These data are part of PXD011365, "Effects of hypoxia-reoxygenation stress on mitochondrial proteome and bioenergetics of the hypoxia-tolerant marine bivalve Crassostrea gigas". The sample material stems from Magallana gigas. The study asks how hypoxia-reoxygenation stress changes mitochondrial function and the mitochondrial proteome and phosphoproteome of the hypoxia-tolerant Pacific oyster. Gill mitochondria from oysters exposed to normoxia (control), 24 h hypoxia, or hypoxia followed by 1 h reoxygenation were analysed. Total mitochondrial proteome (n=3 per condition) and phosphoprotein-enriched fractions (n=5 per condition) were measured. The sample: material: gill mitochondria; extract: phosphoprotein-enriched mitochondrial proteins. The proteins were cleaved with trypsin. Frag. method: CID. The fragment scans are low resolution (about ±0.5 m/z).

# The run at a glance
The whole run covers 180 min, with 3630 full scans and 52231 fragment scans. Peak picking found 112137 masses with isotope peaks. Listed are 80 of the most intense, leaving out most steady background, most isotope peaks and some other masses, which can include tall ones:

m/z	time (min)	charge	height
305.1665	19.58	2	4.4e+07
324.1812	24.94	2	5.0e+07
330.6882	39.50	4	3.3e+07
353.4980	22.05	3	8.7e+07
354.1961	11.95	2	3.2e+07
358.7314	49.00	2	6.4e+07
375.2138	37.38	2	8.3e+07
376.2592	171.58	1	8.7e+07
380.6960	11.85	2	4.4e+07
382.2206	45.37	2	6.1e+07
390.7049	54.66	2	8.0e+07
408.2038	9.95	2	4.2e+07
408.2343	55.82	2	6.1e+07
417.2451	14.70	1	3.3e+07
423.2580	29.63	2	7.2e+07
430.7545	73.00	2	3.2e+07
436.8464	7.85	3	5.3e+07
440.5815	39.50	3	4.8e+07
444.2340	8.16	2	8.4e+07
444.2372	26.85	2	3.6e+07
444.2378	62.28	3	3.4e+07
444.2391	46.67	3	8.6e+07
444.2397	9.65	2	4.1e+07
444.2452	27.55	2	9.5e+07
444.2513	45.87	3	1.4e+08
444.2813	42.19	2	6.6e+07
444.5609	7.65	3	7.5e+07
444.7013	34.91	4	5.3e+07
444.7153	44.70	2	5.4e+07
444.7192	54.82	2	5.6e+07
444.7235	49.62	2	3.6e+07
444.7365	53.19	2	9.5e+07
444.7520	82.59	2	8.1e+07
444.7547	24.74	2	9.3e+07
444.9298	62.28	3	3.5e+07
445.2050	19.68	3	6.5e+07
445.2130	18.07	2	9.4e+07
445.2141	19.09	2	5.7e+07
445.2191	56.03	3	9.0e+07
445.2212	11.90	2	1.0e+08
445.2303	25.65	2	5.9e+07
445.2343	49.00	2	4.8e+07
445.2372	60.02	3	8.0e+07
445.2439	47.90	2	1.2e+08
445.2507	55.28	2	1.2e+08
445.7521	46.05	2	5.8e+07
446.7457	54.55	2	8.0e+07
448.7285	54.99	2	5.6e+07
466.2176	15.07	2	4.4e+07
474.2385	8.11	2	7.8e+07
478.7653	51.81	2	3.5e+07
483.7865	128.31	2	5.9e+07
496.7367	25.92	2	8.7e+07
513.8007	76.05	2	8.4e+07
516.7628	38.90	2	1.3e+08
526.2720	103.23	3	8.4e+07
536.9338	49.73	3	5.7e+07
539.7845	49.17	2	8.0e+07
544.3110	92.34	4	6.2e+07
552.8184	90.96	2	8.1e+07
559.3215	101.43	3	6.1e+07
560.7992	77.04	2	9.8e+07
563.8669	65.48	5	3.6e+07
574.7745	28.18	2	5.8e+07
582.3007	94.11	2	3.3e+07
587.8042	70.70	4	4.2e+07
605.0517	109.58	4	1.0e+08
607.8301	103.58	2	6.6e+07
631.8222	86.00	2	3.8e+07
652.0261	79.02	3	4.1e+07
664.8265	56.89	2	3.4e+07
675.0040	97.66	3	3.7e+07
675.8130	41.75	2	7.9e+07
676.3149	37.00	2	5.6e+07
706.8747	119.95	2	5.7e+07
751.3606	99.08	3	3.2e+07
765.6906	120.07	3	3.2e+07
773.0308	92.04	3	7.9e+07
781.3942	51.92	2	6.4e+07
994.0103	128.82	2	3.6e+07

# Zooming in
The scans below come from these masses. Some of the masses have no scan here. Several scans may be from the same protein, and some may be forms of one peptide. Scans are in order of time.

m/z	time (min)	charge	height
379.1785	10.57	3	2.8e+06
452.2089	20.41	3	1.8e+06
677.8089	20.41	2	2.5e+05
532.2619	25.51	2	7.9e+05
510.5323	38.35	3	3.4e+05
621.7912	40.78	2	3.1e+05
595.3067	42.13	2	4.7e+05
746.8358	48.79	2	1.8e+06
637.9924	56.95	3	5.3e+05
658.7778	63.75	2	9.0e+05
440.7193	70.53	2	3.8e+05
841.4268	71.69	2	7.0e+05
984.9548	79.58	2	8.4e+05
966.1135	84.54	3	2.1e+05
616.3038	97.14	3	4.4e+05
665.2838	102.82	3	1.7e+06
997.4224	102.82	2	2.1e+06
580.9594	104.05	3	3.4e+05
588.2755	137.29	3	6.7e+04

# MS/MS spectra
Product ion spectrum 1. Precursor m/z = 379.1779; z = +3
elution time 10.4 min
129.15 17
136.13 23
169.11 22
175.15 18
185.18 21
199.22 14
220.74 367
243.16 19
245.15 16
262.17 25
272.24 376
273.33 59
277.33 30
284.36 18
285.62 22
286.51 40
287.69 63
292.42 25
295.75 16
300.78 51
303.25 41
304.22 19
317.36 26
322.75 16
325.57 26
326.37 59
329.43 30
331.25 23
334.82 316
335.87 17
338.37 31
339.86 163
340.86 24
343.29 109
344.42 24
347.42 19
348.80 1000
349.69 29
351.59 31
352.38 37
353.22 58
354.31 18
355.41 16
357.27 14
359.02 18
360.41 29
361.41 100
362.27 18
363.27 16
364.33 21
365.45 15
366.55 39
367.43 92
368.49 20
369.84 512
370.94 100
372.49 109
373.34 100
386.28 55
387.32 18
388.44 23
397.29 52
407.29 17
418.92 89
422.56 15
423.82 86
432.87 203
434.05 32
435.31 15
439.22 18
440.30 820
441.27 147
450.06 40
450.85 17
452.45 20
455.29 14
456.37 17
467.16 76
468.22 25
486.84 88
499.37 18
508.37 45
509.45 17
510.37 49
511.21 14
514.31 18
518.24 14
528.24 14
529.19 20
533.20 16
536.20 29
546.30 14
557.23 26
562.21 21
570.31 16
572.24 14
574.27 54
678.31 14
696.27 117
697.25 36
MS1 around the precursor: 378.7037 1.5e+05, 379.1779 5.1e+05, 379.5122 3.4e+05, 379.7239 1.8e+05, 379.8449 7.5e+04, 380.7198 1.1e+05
Peptide call: YKDEC(cam)PAPR
ID confidence: 99%
Protein: Signal peptide, CUB and EGF-like domain-containing protein 3 (CGI_10020353, K1R890, Magallana gigas)
Fragment assignments: {"272.24": "y(2)", "343.29": "y(3)", "440.30": "y(4)", "220.74": "y(4)++", "486.84": "y(8)++", "536.20": "b(4)", "696.27": "b(5)", "348.80": "b(5)++", "432.87": "b(7)++", "339.86": "b(5)-H2O++", "423.82": "b(7)-H2O++", "441.27": "y(4) iso1", "697.25": "b(5) iso1"}

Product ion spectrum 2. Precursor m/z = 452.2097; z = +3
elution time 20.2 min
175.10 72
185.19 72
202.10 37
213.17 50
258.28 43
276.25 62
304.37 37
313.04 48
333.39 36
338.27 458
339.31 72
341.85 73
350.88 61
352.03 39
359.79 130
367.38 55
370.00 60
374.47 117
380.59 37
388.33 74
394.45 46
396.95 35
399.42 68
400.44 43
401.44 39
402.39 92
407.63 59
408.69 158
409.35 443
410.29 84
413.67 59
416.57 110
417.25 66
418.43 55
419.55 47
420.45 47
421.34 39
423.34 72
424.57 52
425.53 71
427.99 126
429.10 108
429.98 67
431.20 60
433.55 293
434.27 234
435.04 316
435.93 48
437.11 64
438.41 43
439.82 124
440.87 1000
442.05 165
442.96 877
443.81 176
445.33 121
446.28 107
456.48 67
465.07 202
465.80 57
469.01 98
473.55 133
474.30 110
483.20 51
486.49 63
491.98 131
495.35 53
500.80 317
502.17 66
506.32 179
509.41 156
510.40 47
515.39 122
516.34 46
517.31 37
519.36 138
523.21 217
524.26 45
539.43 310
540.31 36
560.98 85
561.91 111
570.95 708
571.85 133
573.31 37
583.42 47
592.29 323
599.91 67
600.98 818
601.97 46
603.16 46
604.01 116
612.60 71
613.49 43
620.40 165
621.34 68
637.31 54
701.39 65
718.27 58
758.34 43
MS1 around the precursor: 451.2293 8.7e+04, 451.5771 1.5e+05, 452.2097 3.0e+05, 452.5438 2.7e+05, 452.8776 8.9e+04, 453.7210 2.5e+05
Peptide call: GPYREDNNAYR
ID confidence: 99%
Protein: a variant or close relative of Signal peptide, CUB and EGF-like domain-containing protein 3 (CGI_10020353, K1R890, Magallana gigas)
Fragment assignments: {"175.10": "y(1)", "338.27": "y(2)", "409.35": "y(3)", "523.21": "y(4)", "637.31": "y(5)", "519.36": "y(8)++", "600.98": "y(9)++", "433.55": "y(10)+++", "359.79": "b(6)++", "509.41": "b(9)++", "506.32": "y(4)-NH3", "410.29": "y(3) iso1", "524.26": "y(4) iso1"}

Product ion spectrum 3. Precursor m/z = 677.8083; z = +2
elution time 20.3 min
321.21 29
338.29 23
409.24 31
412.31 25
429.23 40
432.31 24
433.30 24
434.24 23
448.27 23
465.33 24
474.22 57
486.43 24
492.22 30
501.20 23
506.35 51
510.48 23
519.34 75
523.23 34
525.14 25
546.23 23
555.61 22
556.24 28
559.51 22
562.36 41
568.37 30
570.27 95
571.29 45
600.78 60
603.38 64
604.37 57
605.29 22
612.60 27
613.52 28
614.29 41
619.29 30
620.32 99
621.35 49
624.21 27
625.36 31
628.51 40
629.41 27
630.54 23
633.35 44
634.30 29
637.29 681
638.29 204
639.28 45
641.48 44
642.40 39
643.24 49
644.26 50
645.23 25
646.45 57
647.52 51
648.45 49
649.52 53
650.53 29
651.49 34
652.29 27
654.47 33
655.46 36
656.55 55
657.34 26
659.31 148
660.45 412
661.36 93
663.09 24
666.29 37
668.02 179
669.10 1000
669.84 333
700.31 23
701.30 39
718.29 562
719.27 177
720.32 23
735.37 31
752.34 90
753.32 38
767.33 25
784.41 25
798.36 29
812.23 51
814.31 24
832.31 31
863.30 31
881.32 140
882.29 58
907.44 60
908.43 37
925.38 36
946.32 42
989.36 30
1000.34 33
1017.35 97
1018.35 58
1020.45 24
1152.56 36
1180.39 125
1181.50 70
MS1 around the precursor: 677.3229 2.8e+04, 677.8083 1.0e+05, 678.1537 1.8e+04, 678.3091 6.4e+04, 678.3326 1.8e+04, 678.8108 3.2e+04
Same neutral mass as scan 2, in a different charge state and at about the same time. Shared peaks include that scan's y(3), y(4) and y(5).
Peptide call: GPYREDNNAYR
ID confidence: 99%
Protein: a variant or close relative of Signal peptide, CUB and EGF-like domain-containing protein 3 (CGI_10020353, K1R890, Magallana gigas)
Fragment assignments: {"409.24": "y(3)", "523.23": "y(4)", "637.29": "y(5)", "752.34": "y(6)", "881.32": "y(7)", "474.22": "b(4)", "718.29": "b(6)", "832.31": "b(7)", "946.32": "b(8)", "1017.35": "b(9)", "1180.39": "b(10)", "620.32": "y(5)-NH3", "863.30": "y(7)-H2O", "1020.45": "y(8)-NH3", "700.31": "b(6)-H2O", "701.30": "b(6)-NH3", "814.31": "b(7)-H2O", "669.10": "precursor-H2O++", "621.35": "y(5)-NH3 iso1", "638.29": "y(5) iso1", "719.27": "b(6) iso1", "753.32": "y(6) iso1", "882.29": "y(7) iso1", "1018.35": "b(9) iso1", "1181.50": "b(10) iso1"}

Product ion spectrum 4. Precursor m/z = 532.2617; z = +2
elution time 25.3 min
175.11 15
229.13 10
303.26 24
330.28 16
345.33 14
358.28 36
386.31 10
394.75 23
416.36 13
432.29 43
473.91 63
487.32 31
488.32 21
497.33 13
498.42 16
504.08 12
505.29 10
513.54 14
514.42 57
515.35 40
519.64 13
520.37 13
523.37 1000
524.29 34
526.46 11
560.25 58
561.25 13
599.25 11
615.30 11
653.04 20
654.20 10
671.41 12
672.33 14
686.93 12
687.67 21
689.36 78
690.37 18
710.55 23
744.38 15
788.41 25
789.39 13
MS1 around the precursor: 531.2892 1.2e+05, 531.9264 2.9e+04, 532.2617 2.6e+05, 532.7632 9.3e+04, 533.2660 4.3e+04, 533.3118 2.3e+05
Peptide call: QFVEQEQR
ID confidence: 99%
Protein: CSC1-like protein 2 (A0A8W8I591, Magallana gigas)
Fragment assignments: {"303.26": "y(2)", "432.29": "y(3)", "560.25": "y(4)", "689.36": "y(5)", "788.41": "y(6)", "394.75": "y(6)++", "358.28": "b(3)-NH3", "487.32": "b(4)-NH3", "523.37": "precursor-H2O++", "561.25": "y(4) iso1", "690.37": "y(5) iso1", "789.39": "y(6) iso1"}

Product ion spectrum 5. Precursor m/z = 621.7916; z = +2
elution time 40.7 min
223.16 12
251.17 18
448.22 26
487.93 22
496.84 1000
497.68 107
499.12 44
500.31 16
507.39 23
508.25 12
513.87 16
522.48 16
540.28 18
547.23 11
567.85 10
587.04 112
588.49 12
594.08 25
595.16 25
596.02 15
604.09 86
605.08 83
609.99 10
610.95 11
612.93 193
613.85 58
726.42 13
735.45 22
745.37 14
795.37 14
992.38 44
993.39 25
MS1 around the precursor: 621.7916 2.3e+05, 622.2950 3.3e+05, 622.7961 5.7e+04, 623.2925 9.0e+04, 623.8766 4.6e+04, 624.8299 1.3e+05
Peptide call: YSPC(cam)STVSSVR
ID confidence: 99%
Protein: StAR-related lipid transfer protein 3 (A0A8W8NKU5, Magallana gigas)
Fragment assignments: {"448.22": "y(4)", "735.45": "y(7)", "992.38": "y(9)", "496.84": "y(9)++", "595.16": "b(5)", "795.37": "b(7)", "487.93": "y(9)-H2O++", "612.93": "precursor-H2O++", "993.39": "y(9) iso1"}

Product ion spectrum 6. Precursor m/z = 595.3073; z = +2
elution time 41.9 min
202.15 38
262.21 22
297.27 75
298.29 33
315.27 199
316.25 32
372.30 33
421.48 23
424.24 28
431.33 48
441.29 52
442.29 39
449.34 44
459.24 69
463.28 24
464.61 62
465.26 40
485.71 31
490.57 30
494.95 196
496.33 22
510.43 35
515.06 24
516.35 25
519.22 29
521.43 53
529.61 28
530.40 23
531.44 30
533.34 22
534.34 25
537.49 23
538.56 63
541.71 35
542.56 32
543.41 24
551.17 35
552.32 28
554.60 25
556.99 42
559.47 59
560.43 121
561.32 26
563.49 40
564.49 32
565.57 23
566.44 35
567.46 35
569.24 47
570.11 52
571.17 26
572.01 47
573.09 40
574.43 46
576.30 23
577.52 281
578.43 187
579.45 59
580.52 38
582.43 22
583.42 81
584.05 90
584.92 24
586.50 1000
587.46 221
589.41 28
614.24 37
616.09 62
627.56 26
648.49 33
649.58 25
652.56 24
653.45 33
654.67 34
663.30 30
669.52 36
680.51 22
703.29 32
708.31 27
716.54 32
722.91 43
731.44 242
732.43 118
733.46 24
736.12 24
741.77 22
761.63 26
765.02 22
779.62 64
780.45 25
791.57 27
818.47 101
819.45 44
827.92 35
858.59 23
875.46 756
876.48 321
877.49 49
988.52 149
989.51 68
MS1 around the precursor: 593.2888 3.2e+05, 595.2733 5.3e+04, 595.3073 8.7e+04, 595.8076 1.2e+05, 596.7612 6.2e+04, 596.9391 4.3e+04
Peptide call: NSIGSPISDTAK
ID confidence: 85%
Protein: Uncharacterized protein (A0A8W8KC26, Magallana gigas)
Fragment assignments: {"731.44": "y(7)", "818.47": "y(8)", "875.46": "y(9)", "988.52": "y(10)", "494.95": "y(10)++", "202.15": "b(2)", "315.27": "b(3)", "372.30": "b(4)", "459.24": "b(5)", "297.27": "b(3)-H2O", "441.29": "b(5)-H2O", "586.50": "precursor-H2O++", "732.43": "y(7) iso1", "819.45": "y(8) iso1", "876.48": "y(9) iso1", "989.51": "y(10) iso1"}

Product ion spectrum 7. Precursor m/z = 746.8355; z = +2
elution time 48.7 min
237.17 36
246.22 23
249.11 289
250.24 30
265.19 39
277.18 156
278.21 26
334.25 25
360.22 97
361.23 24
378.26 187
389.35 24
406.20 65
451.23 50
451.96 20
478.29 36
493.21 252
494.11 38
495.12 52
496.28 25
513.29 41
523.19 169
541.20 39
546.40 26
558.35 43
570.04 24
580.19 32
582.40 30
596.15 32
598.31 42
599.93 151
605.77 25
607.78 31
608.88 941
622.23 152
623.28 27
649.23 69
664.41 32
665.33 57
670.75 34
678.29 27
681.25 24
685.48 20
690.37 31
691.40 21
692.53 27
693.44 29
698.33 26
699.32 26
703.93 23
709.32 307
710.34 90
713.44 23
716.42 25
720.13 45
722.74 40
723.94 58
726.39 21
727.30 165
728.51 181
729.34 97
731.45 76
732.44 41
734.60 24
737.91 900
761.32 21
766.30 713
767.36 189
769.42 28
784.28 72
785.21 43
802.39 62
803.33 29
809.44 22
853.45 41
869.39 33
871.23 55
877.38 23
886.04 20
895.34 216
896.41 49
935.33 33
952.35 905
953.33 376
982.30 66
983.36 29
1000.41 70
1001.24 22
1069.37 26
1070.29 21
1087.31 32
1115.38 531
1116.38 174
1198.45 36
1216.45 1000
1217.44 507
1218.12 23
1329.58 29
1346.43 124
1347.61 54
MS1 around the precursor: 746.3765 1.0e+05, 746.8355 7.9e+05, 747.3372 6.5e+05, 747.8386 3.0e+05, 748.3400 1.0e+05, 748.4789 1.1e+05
Peptide call: YITYGEGSDTC(cam)VK
ID confidence: 99%
Protein: a variant or close relative of Signal peptide, CUB and EGF-like domain-containing protein 3 (CGI_10020353, K1R890, Magallana gigas)
Fragment assignments: {"246.22": "y(2)", "406.20": "y(3)", "622.23": "y(5)", "709.32": "y(6)", "766.30": "y(7)", "895.34": "y(8)", "952.35": "y(9)", "1115.38": "y(10)", "1216.45": "y(11)", "608.88": "y(11)++", "1329.58": "y(12)", "277.18": "b(2)", "378.26": "b(3)", "541.20": "b(4)", "598.31": "b(5)", "727.30": "b(6)", "784.28": "b(7)", "1346.43": "b(12)", "877.38": "y(8)-H2O", "935.33": "y(9)-NH3", "1198.45": "y(11)-H2O", "599.93": "y(11)-H2O++", "360.22": "b(3)-H2O", "523.19": "b(4)-H2O", "580.19": "b(5)-H2O", "1069.37": "b(10)-H2O", "249.11": "a(2)", "513.29": "a(4)", "699.32": "a(6)", "737.91": "precursor-H2O++", "361.23": "b(3)-H2O iso1", "623.28": "y(5) iso1", "710.34": "y(6) iso1", "767.36": "y(7) iso1", "785.21": "b(7) iso1", "896.41": "y(8) iso1", "953.33": "y(9) iso1", "1070.29": "b(10)-H2O iso1", "1116.38": "y(10) iso1", "1217.44": "y(11) iso1", "1347.61": "b(12) iso1"}

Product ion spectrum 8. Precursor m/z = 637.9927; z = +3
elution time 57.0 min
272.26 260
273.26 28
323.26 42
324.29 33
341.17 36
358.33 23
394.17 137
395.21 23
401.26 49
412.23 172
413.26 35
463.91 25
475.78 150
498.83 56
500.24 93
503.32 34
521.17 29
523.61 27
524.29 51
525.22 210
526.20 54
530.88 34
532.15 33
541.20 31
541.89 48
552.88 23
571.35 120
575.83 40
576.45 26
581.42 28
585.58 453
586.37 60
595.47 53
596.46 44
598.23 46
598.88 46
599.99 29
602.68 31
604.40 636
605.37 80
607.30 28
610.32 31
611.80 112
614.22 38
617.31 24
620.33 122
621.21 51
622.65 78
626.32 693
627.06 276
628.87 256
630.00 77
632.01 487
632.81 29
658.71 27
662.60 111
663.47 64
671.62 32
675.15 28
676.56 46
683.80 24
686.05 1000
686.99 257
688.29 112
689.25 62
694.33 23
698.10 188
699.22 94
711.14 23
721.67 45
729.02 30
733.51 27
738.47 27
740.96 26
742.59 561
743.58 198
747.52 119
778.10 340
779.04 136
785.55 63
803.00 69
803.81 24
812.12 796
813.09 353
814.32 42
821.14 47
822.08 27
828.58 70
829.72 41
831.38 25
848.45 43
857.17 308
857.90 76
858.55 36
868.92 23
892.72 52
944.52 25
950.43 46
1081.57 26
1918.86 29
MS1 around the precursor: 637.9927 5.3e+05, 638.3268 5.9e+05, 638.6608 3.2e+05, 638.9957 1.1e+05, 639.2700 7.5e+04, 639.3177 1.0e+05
Peptide call: QAGTALYGSIHNQAVEPR
ID confidence: 99%
Protein: a variant or close relative of StAR-related lipid transfer protein 3 (A0A8W8NKU5, Magallana gigas)
Fragment assignments: {"272.26": "y(2)", "401.26": "y(3)", "500.24": "y(4)", "571.35": "y(5)", "950.43": "y(8)", "475.78": "y(8)++", "575.83": "y(10)++", "604.40": "y(11)++", "686.05": "y(12)++", "742.59": "y(13)++", "778.10": "y(14)++", "828.58": "y(15)++", "857.17": "y(16)++", "892.72": "y(17)++", "358.33": "b(4)", "607.30": "b(12)++", "671.62": "b(13)++", "821.14": "b(16)++", "412.23": "b(5)-NH3", "524.29": "b(6)-H2O", "525.22": "b(6)-NH3", "688.29": "b(7)-NH3", "831.38": "b(9)-H2O", "944.52": "b(10)-H2O", "1081.57": "b(11)-H2O", "662.60": "b(13)-H2O++", "698.10": "b(14)-H2O++", "747.52": "b(15)-H2O++", "812.12": "b(16)-H2O++", "632.01": "precursor-H2O+++", "413.26": "b(5)-NH3 iso1", "526.20": "b(6)-NH3 iso1", "689.25": "b(7)-NH3 iso1"}

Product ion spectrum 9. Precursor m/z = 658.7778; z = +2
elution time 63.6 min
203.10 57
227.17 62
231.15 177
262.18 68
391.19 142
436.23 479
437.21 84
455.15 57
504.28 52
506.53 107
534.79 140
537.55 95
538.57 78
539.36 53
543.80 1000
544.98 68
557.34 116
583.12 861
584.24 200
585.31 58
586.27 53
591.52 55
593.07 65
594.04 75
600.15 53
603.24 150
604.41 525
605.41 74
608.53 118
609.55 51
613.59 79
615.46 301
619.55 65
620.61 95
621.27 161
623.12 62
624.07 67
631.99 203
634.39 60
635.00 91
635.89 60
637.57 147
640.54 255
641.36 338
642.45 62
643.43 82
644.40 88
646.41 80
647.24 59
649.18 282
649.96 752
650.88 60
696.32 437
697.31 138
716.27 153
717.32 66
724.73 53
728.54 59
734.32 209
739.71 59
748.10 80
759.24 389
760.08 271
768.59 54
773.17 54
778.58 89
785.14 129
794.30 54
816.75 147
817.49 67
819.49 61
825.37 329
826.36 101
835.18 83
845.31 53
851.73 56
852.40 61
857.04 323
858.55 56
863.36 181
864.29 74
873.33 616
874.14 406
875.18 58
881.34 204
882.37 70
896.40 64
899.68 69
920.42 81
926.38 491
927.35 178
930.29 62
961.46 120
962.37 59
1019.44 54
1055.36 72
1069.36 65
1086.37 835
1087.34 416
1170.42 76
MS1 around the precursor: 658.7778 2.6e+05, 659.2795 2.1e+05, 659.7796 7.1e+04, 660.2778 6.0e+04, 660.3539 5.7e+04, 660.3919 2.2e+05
Peptide call: TEC(cam)TELFC(pam)DK
ID confidence: 90%
Protein: Signal peptide, CUB and EGF-like domain-containing protein 3 (CGI_10020353, K1R890, Magallana gigas)
Fragment assignments: {"262.18": "y(2)", "436.23": "y(3)", "583.12": "y(4)", "696.32": "y(5)", "825.37": "y(6)", "926.38": "y(7)", "1086.37": "y(8)", "543.80": "y(8)++", "231.15": "b(2)", "391.19": "b(3)", "621.27": "b(5)", "734.32": "b(6)", "881.34": "b(7)", "1055.36": "b(8)", "1170.42": "b(9)", "1069.36": "y(8)-NH3", "603.24": "b(5)-H2O", "716.27": "b(6)-H2O", "863.36": "b(7)-H2O", "203.10": "a(2)", "649.96": "precursor-H2O++", "437.21": "y(3) iso1", "584.24": "y(4) iso1", "697.31": "y(5) iso1", "717.32": "b(6)-H2O iso1", "826.36": "y(6) iso1", "864.29": "b(7)-H2O iso1", "882.37": "b(7) iso1", "927.35": "y(7) iso1", "1087.34": "y(8) iso1"}

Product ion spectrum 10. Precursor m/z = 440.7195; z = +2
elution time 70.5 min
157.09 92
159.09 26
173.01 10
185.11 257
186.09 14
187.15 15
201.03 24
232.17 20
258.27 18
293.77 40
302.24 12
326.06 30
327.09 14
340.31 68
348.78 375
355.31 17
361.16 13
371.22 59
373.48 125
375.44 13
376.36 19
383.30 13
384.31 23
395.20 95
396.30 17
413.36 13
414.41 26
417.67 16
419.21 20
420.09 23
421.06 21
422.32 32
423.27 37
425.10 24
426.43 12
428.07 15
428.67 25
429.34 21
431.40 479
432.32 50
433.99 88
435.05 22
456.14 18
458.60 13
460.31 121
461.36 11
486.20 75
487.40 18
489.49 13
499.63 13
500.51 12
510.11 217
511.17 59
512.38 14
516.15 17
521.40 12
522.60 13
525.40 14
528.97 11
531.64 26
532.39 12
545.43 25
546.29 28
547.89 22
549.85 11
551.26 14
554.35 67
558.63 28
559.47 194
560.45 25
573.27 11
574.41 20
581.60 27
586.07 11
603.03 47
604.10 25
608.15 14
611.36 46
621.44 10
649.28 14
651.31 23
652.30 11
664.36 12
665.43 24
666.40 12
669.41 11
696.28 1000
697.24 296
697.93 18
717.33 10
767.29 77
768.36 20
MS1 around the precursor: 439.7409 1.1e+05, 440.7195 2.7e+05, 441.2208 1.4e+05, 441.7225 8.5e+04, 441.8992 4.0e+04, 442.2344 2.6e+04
Peptide call: LAWDYGR
ID confidence: 99%
Protein: CSC1-like protein 2 (A0A8W8I591, Magallana gigas)
Fragment assignments: {"232.17": "y(2)", "395.20": "y(3)", "510.11": "y(4)", "696.28": "y(5)", "348.78": "y(5)++", "767.29": "y(6)", "185.11": "b(2)", "371.22": "b(3)", "486.20": "b(4)", "157.09": "a(2) or y(1)-H2O", "431.40": "precursor-H2O++", "159.09": "imm W", "396.30": "y(3) iso1", "511.17": "y(4) iso1", "697.24": "y(5) iso1", "768.36": "y(6) iso1"}

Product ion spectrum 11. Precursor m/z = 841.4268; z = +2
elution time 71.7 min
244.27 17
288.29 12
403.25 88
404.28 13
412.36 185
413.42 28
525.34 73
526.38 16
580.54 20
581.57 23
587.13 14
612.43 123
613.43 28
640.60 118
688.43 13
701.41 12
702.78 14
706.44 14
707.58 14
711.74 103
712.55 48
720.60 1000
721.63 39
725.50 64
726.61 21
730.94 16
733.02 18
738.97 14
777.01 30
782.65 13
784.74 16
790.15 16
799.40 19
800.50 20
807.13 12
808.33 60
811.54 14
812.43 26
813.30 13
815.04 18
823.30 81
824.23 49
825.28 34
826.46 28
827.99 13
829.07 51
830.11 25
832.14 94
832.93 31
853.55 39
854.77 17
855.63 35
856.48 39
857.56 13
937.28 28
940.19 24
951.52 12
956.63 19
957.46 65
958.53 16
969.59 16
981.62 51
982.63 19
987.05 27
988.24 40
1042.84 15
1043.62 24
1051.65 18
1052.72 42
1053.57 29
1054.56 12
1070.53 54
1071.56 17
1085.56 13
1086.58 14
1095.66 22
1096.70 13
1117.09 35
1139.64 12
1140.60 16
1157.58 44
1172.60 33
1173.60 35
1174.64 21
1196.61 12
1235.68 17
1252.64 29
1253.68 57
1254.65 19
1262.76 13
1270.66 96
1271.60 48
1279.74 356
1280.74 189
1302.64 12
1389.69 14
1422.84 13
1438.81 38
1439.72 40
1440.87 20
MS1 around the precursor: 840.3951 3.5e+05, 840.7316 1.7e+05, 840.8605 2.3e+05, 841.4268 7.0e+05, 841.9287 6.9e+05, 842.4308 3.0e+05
Peptide call: LEC(cam)PSNQQLSLPAPK
ID confidence: 90%
Protein: Signal peptide, CUB and EGF-like domain-containing protein 3 (CGI_10020353, K1R890, Magallana gigas)
Fragment assignments: {"412.36": "y(4)", "525.34": "y(5)", "612.43": "y(6)", "725.50": "y(7)", "853.55": "y(8)", "981.62": "y(9)", "1095.66": "y(10)", "1279.74": "y(12)", "640.60": "y(12)++", "1439.72": "y(13)", "720.60": "y(13)++", "403.25": "b(3)", "957.46": "b(8)", "1070.53": "b(9)", "1157.58": "b(10)", "1270.66": "b(11)", "1438.81": "b(13)", "812.43": "b(7)-NH3", "1252.64": "b(11)-H2O", "1253.68": "b(11)-NH3", "832.14": "precursor-H2O++", "404.28": "b(3) iso1", "413.42": "y(4) iso1", "526.38": "y(5) iso1", "613.43": "y(6) iso1", "726.61": "y(7) iso1", "813.30": "b(7)-NH3 iso1", "958.53": "b(8) iso1", "982.63": "y(9) iso1", "1071.56": "b(9) iso1", "1096.70": "y(10) iso1", "1254.65": "b(11)-NH3 iso1", "1271.60": "b(11) iso1", "1280.74": "y(12) iso1", "1440.87": "y(13) iso1"}

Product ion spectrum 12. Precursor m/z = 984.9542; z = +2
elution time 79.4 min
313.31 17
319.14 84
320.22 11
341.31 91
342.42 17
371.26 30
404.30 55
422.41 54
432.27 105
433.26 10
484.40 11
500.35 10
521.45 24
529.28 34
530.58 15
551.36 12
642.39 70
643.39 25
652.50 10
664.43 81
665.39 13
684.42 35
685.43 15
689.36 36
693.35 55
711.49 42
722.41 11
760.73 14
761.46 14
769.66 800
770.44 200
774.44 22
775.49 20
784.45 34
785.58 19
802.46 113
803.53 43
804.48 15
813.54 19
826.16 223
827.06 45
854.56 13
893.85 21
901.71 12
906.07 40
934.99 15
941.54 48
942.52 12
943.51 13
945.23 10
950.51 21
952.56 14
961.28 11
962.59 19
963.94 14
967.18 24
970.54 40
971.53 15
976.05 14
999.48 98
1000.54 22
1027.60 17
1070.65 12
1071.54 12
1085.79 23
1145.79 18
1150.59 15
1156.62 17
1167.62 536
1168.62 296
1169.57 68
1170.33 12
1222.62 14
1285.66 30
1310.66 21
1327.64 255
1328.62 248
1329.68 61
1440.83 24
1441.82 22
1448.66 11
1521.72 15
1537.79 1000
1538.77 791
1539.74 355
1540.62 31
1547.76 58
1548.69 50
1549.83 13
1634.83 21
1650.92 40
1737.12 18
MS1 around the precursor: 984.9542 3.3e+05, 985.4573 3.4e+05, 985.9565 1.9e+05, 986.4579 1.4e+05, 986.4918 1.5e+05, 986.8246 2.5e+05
Peptide call: TGC(cam)IPIC(cam)PAGEEYVSTSK
ID confidence: 99%
Protein: Signal peptide, CUB and EGF-like domain-containing protein 3 (CGI_10020353, K1R890, Magallana gigas)
Fragment assignments: {"422.41": "y(4)", "521.45": "y(5)", "684.42": "y(6)", "999.48": "y(9)", "1167.62": "y(11)", "1327.64": "y(12)", "664.43": "y(12)++", "1440.83": "y(13)", "1537.79": "y(14)", "769.66": "y(14)++", "1650.92": "y(15)", "826.16": "y(15)++", "906.07": "y(16)++", "319.14": "b(3)", "432.27": "b(4)", "529.28": "b(5)", "642.39": "b(6)", "802.46": "b(7)", "970.54": "b(9)", "1156.62": "b(11)", "1285.66": "b(12)", "1448.66": "b(13)", "1547.76": "b(14)", "1634.83": "b(15)", "1310.66": "y(12)-NH3", "784.45": "b(7)-H2O", "774.44": "a(7)", "433.26": "b(4) iso1", "643.39": "b(6) iso1", "685.43": "y(6) iso1", "785.58": "b(7)-H2O iso1", "803.53": "b(7) iso1", "971.53": "b(9) iso1", "1000.54": "y(9) iso1", "1168.62": "y(11) iso1", "1328.62": "y(12) iso1", "1441.82": "y(13) iso1", "1538.77": "y(14) iso1", "1548.69": "b(14) iso1"}

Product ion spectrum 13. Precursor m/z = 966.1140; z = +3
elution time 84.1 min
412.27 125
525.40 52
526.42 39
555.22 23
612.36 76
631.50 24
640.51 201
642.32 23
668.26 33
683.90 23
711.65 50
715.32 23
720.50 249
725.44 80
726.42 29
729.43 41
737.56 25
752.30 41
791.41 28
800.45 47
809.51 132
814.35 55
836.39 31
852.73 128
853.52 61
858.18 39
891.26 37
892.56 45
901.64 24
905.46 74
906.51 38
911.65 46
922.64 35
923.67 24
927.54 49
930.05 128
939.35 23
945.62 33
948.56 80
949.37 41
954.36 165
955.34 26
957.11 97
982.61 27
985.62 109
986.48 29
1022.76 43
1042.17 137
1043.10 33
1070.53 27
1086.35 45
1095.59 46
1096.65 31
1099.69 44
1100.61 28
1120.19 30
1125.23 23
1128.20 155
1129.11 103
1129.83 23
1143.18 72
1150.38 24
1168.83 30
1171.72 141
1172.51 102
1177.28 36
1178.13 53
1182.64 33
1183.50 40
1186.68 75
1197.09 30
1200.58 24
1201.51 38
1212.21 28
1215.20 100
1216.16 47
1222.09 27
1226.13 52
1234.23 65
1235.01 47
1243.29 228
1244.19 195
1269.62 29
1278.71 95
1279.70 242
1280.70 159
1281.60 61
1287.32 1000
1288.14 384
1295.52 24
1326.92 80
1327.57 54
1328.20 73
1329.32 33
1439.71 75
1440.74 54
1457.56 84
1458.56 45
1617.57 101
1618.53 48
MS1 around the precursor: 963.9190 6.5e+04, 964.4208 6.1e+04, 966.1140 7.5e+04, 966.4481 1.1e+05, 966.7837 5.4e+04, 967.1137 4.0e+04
Against scan 11, this peptide measures about 1214.48 Da heavier. Recurring here: that scan's y(4), y(5), y(6), y(7), y(10), y(12), y(12)++ and y(13). Shifted by that mass: scan 11's b(3) to 1617.57 (b(14) here).
Peptide call: YC(cam)SGSSGDIC(cam)KLEC(cam)PSNQQLSLPAPK
ID confidence: 99%
Protein: Signal peptide, CUB and EGF-like domain-containing protein 3 (CGI_10020353, K1R890, Magallana gigas)
Fragment assignments: {"412.27": "y(4)", "525.40": "y(5)", "612.36": "y(6)", "725.44": "y(7)", "1095.59": "y(10)", "1182.64": "y(11)", "1279.70": "y(12)", "640.51": "y(12)++", "1439.71": "y(13)", "905.46": "y(16)++", "985.62": "y(17)++", "1042.17": "y(18)++", "1099.69": "y(19)++", "1128.20": "y(20)++", "1171.72": "y(21)++", "1215.20": "y(22)++", "1287.32": "y(24)++", "555.22": "b(5)", "642.32": "b(6)", "814.35": "b(8)", "1457.56": "b(13)", "729.43": "b(13)++", "1617.57": "b(14)", "809.51": "b(14)++", "1243.29": "b(22)++", "720.50": "y(13)++ or b(13)-H2O++", "726.42": "y(7) iso1", "1096.65": "y(10) iso1", "1280.70": "y(12) iso1", "1440.74": "y(13) iso1", "1458.56": "b(13) iso1", "1618.53": "b(14) iso1"}

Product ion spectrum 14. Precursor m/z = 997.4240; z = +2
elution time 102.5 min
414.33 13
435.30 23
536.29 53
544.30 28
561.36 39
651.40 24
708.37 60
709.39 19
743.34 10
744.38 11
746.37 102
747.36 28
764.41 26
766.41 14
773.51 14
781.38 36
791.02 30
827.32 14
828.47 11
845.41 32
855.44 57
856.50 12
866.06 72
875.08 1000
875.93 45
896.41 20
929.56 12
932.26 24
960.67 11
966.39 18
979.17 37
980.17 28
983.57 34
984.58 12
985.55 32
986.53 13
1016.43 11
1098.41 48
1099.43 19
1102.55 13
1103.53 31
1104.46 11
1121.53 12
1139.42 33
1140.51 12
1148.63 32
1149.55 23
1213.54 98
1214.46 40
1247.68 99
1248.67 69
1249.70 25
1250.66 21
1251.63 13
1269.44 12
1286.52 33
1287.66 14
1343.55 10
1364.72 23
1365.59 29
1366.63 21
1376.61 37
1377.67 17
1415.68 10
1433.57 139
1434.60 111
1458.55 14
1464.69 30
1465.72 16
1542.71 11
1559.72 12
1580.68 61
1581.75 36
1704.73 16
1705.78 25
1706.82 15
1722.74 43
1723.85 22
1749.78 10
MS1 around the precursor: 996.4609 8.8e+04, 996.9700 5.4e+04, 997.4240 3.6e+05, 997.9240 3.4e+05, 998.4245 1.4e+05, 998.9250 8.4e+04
Peptide call: MNPAFGYDDQFGDTYPR
ID confidence: 99%
Protein: a variant or close relative of Signal peptide, CUB and EGF-like domain-containing protein 3 (CGI_10020353, K1R890, Magallana gigas)
Fragment assignments: {"435.30": "y(3)", "536.29": "y(4)", "651.40": "y(5)", "708.37": "y(6)", "855.44": "y(7)", "983.57": "y(8)", "1098.41": "y(9)", "1213.54": "y(10)", "1376.61": "y(11)", "1433.57": "y(12)", "1580.68": "y(13)", "791.02": "y(13)++", "875.08": "y(15)++", "561.36": "b(5)", "781.38": "b(7)", "896.41": "b(8)", "1139.42": "b(10)", "1286.52": "b(11)", "1343.55": "b(12)", "1458.55": "b(13)", "1722.74": "b(15)", "544.30": "b(5)-NH3", "764.41": "b(7)-NH3", "1705.78": "b(15)-NH3", "709.39": "y(6) iso1", "856.50": "y(7) iso1", "984.58": "y(8) iso1", "1099.43": "y(9) iso1", "1140.51": "b(10) iso1", "1214.46": "y(10) iso1", "1287.66": "b(11) iso1", "1377.67": "y(11) iso1", "1434.60": "y(12) iso1", "1581.75": "y(13) iso1", "1706.82": "b(15)-NH3 iso1", "1723.85": "b(15) iso1"}

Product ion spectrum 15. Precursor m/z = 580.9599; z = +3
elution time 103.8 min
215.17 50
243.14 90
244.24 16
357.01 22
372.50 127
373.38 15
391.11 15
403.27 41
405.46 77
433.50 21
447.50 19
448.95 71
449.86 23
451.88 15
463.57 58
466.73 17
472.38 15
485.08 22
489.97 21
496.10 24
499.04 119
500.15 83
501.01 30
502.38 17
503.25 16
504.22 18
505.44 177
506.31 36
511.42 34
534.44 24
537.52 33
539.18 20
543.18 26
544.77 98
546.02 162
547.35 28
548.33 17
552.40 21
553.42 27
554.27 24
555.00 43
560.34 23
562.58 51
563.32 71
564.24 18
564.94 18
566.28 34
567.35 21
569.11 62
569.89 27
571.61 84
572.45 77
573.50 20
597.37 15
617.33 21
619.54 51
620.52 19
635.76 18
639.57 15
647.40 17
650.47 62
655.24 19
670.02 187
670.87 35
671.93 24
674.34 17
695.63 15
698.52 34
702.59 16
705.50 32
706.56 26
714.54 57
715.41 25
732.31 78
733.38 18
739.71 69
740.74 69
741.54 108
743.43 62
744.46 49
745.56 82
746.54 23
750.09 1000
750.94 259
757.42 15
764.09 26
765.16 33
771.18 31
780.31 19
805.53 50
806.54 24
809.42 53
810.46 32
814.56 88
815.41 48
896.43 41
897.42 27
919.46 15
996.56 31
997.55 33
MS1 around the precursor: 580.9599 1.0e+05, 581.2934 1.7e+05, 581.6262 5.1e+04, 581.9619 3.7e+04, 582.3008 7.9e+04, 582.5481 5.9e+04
Peptide call: LEC(cam)TLDISPHELWK
ID confidence: 99%
Protein: StAR-related lipid transfer protein 3 (A0A8W8NKU5, Magallana gigas)
Fragment assignments: {"809.42": "y(6)", "896.43": "y(7)", "505.44": "y(8)++", "670.02": "y(11)++", "750.09": "y(12)++", "814.56": "y(13)++", "243.14": "b(2)", "403.27": "b(3)", "617.33": "b(5)", "732.31": "b(6)", "215.17": "a(2)", "733.38": "b(6) iso1", "810.46": "y(6) iso1", "897.42": "y(7) iso1"}

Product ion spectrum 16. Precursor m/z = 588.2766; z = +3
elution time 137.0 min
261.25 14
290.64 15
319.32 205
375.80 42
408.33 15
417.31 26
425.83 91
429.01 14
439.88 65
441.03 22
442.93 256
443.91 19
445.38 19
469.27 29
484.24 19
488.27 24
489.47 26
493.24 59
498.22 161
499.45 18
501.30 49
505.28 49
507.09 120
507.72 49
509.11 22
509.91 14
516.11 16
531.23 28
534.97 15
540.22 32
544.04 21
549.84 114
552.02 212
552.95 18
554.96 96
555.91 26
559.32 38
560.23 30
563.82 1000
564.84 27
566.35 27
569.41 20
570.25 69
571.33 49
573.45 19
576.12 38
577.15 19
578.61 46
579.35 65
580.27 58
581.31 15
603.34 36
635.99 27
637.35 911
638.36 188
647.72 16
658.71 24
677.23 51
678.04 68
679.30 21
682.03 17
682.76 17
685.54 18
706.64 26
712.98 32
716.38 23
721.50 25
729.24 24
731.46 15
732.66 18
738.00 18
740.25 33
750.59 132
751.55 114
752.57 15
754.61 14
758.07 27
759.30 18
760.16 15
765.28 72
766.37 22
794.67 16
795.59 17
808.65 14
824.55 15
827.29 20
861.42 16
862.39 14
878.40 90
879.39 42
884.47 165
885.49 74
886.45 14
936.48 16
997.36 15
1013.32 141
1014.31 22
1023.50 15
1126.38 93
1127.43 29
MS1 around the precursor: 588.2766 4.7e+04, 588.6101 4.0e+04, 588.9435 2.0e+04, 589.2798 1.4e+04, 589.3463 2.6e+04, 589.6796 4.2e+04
Peptide call: HDNNVC(cam)SWIPAFFR
ID confidence: 99%
Protein: CSC1-like protein 2 (A0A8W8I591, Magallana gigas)
Fragment assignments: {"469.27": "y(3)", "540.22": "y(4)", "637.35": "y(5)", "319.32": "y(5)++", "750.59": "y(6)", "740.25": "b(6)", "1013.32": "b(8)", "507.09": "b(8)++", "1126.38": "b(9)", "563.82": "b(9)++", "721.50": "b(12)++", "498.22": "b(8)-H2O++", "554.96": "b(9)-H2O++", "638.36": "y(5) iso1", "1014.31": "b(8) iso1", "1127.43": "b(9) iso1"}

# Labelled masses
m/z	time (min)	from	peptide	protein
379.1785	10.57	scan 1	YKDEC(cam)PAPR	Signal peptide, CUB and EGF-like domain-containing protein 3 (K1R890)
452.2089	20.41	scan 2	GPYREDNNAYR	a variant or close relative of Signal peptide, CUB and EGF-like domain-containing protein 3 (K1R890)
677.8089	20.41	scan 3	GPYREDNNAYR	a variant or close relative of Signal peptide, CUB and EGF-like domain-containing protein 3 (K1R890)
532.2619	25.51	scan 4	QFVEQEQR	CSC1-like protein 2 (A0A8W8I591)
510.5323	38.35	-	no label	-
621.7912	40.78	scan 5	YSPC(cam)STVSSVR	StAR-related lipid transfer protein 3 (A0A8W8NKU5)
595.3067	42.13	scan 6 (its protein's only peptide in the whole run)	NSIGSPISDTAK	Uncharacterized protein (A0A8W8KC26) (rests on one peptide)
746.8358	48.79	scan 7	YITYGEGSDTC(cam)VK	a variant or close relative of Signal peptide, CUB and EGF-like domain-containing protein 3 (K1R890)
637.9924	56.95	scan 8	QAGTALYGSIHNQAVEPR	a variant or close relative of StAR-related lipid transfer protein 3 (A0A8W8NKU5)
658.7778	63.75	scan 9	TEC(cam)TELFC(pam)DK	Signal peptide, CUB and EGF-like domain-containing protein 3 (K1R890)
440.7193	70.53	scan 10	LAWDYGR	CSC1-like protein 2 (A0A8W8I591)
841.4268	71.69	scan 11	LEC(cam)PSNQQLSLPAPK	Signal peptide, CUB and EGF-like domain-containing protein 3 (K1R890)
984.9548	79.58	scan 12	TGC(cam)IPIC(cam)PAGEEYVSTSK	Signal peptide, CUB and EGF-like domain-containing protein 3 (K1R890)
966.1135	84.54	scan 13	YC(cam)SGSSGDIC(cam)KLEC(cam)PSNQQLSLPAPK	Signal peptide, CUB and EGF-like domain-containing protein 3 (K1R890)
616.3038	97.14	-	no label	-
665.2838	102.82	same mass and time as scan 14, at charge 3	MNPAFGYDDQFGDTYPR	a variant or close relative of Signal peptide, CUB and EGF-like domain-containing protein 3 (K1R890)
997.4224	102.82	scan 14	MNPAFGYDDQFGDTYPR	a variant or close relative of Signal peptide, CUB and EGF-like domain-containing protein 3 (K1R890)
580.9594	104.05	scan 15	LEC(cam)TLDISPHELWK	StAR-related lipid transfer protein 3 (A0A8W8NKU5)
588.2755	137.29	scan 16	HDNNVC(cam)SWIPAFFR	CSC1-like protein 2 (A0A8W8I591)

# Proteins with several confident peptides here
- Scans 1, 2, 3, 7, 9, 11, 12, 13 and 14: 8 peptides of Signal peptide, CUB and EGF-like domain-containing protein 3 (CGI_10020353, K1R890, Magallana gigas) or of its close relatives.
- Scans 4, 10 and 16: 3 peptides of CSC1-like protein 2 (A0A8W8I591, Magallana gigas). These scans cover residues 66-72, 123-136 and 762-769 of its 828 residues.
- Scans 5, 8 and 15: 3 peptides of StAR-related lipid transfer protein 3 (A0A8W8NKU5, Magallana gigas) or of its close relatives.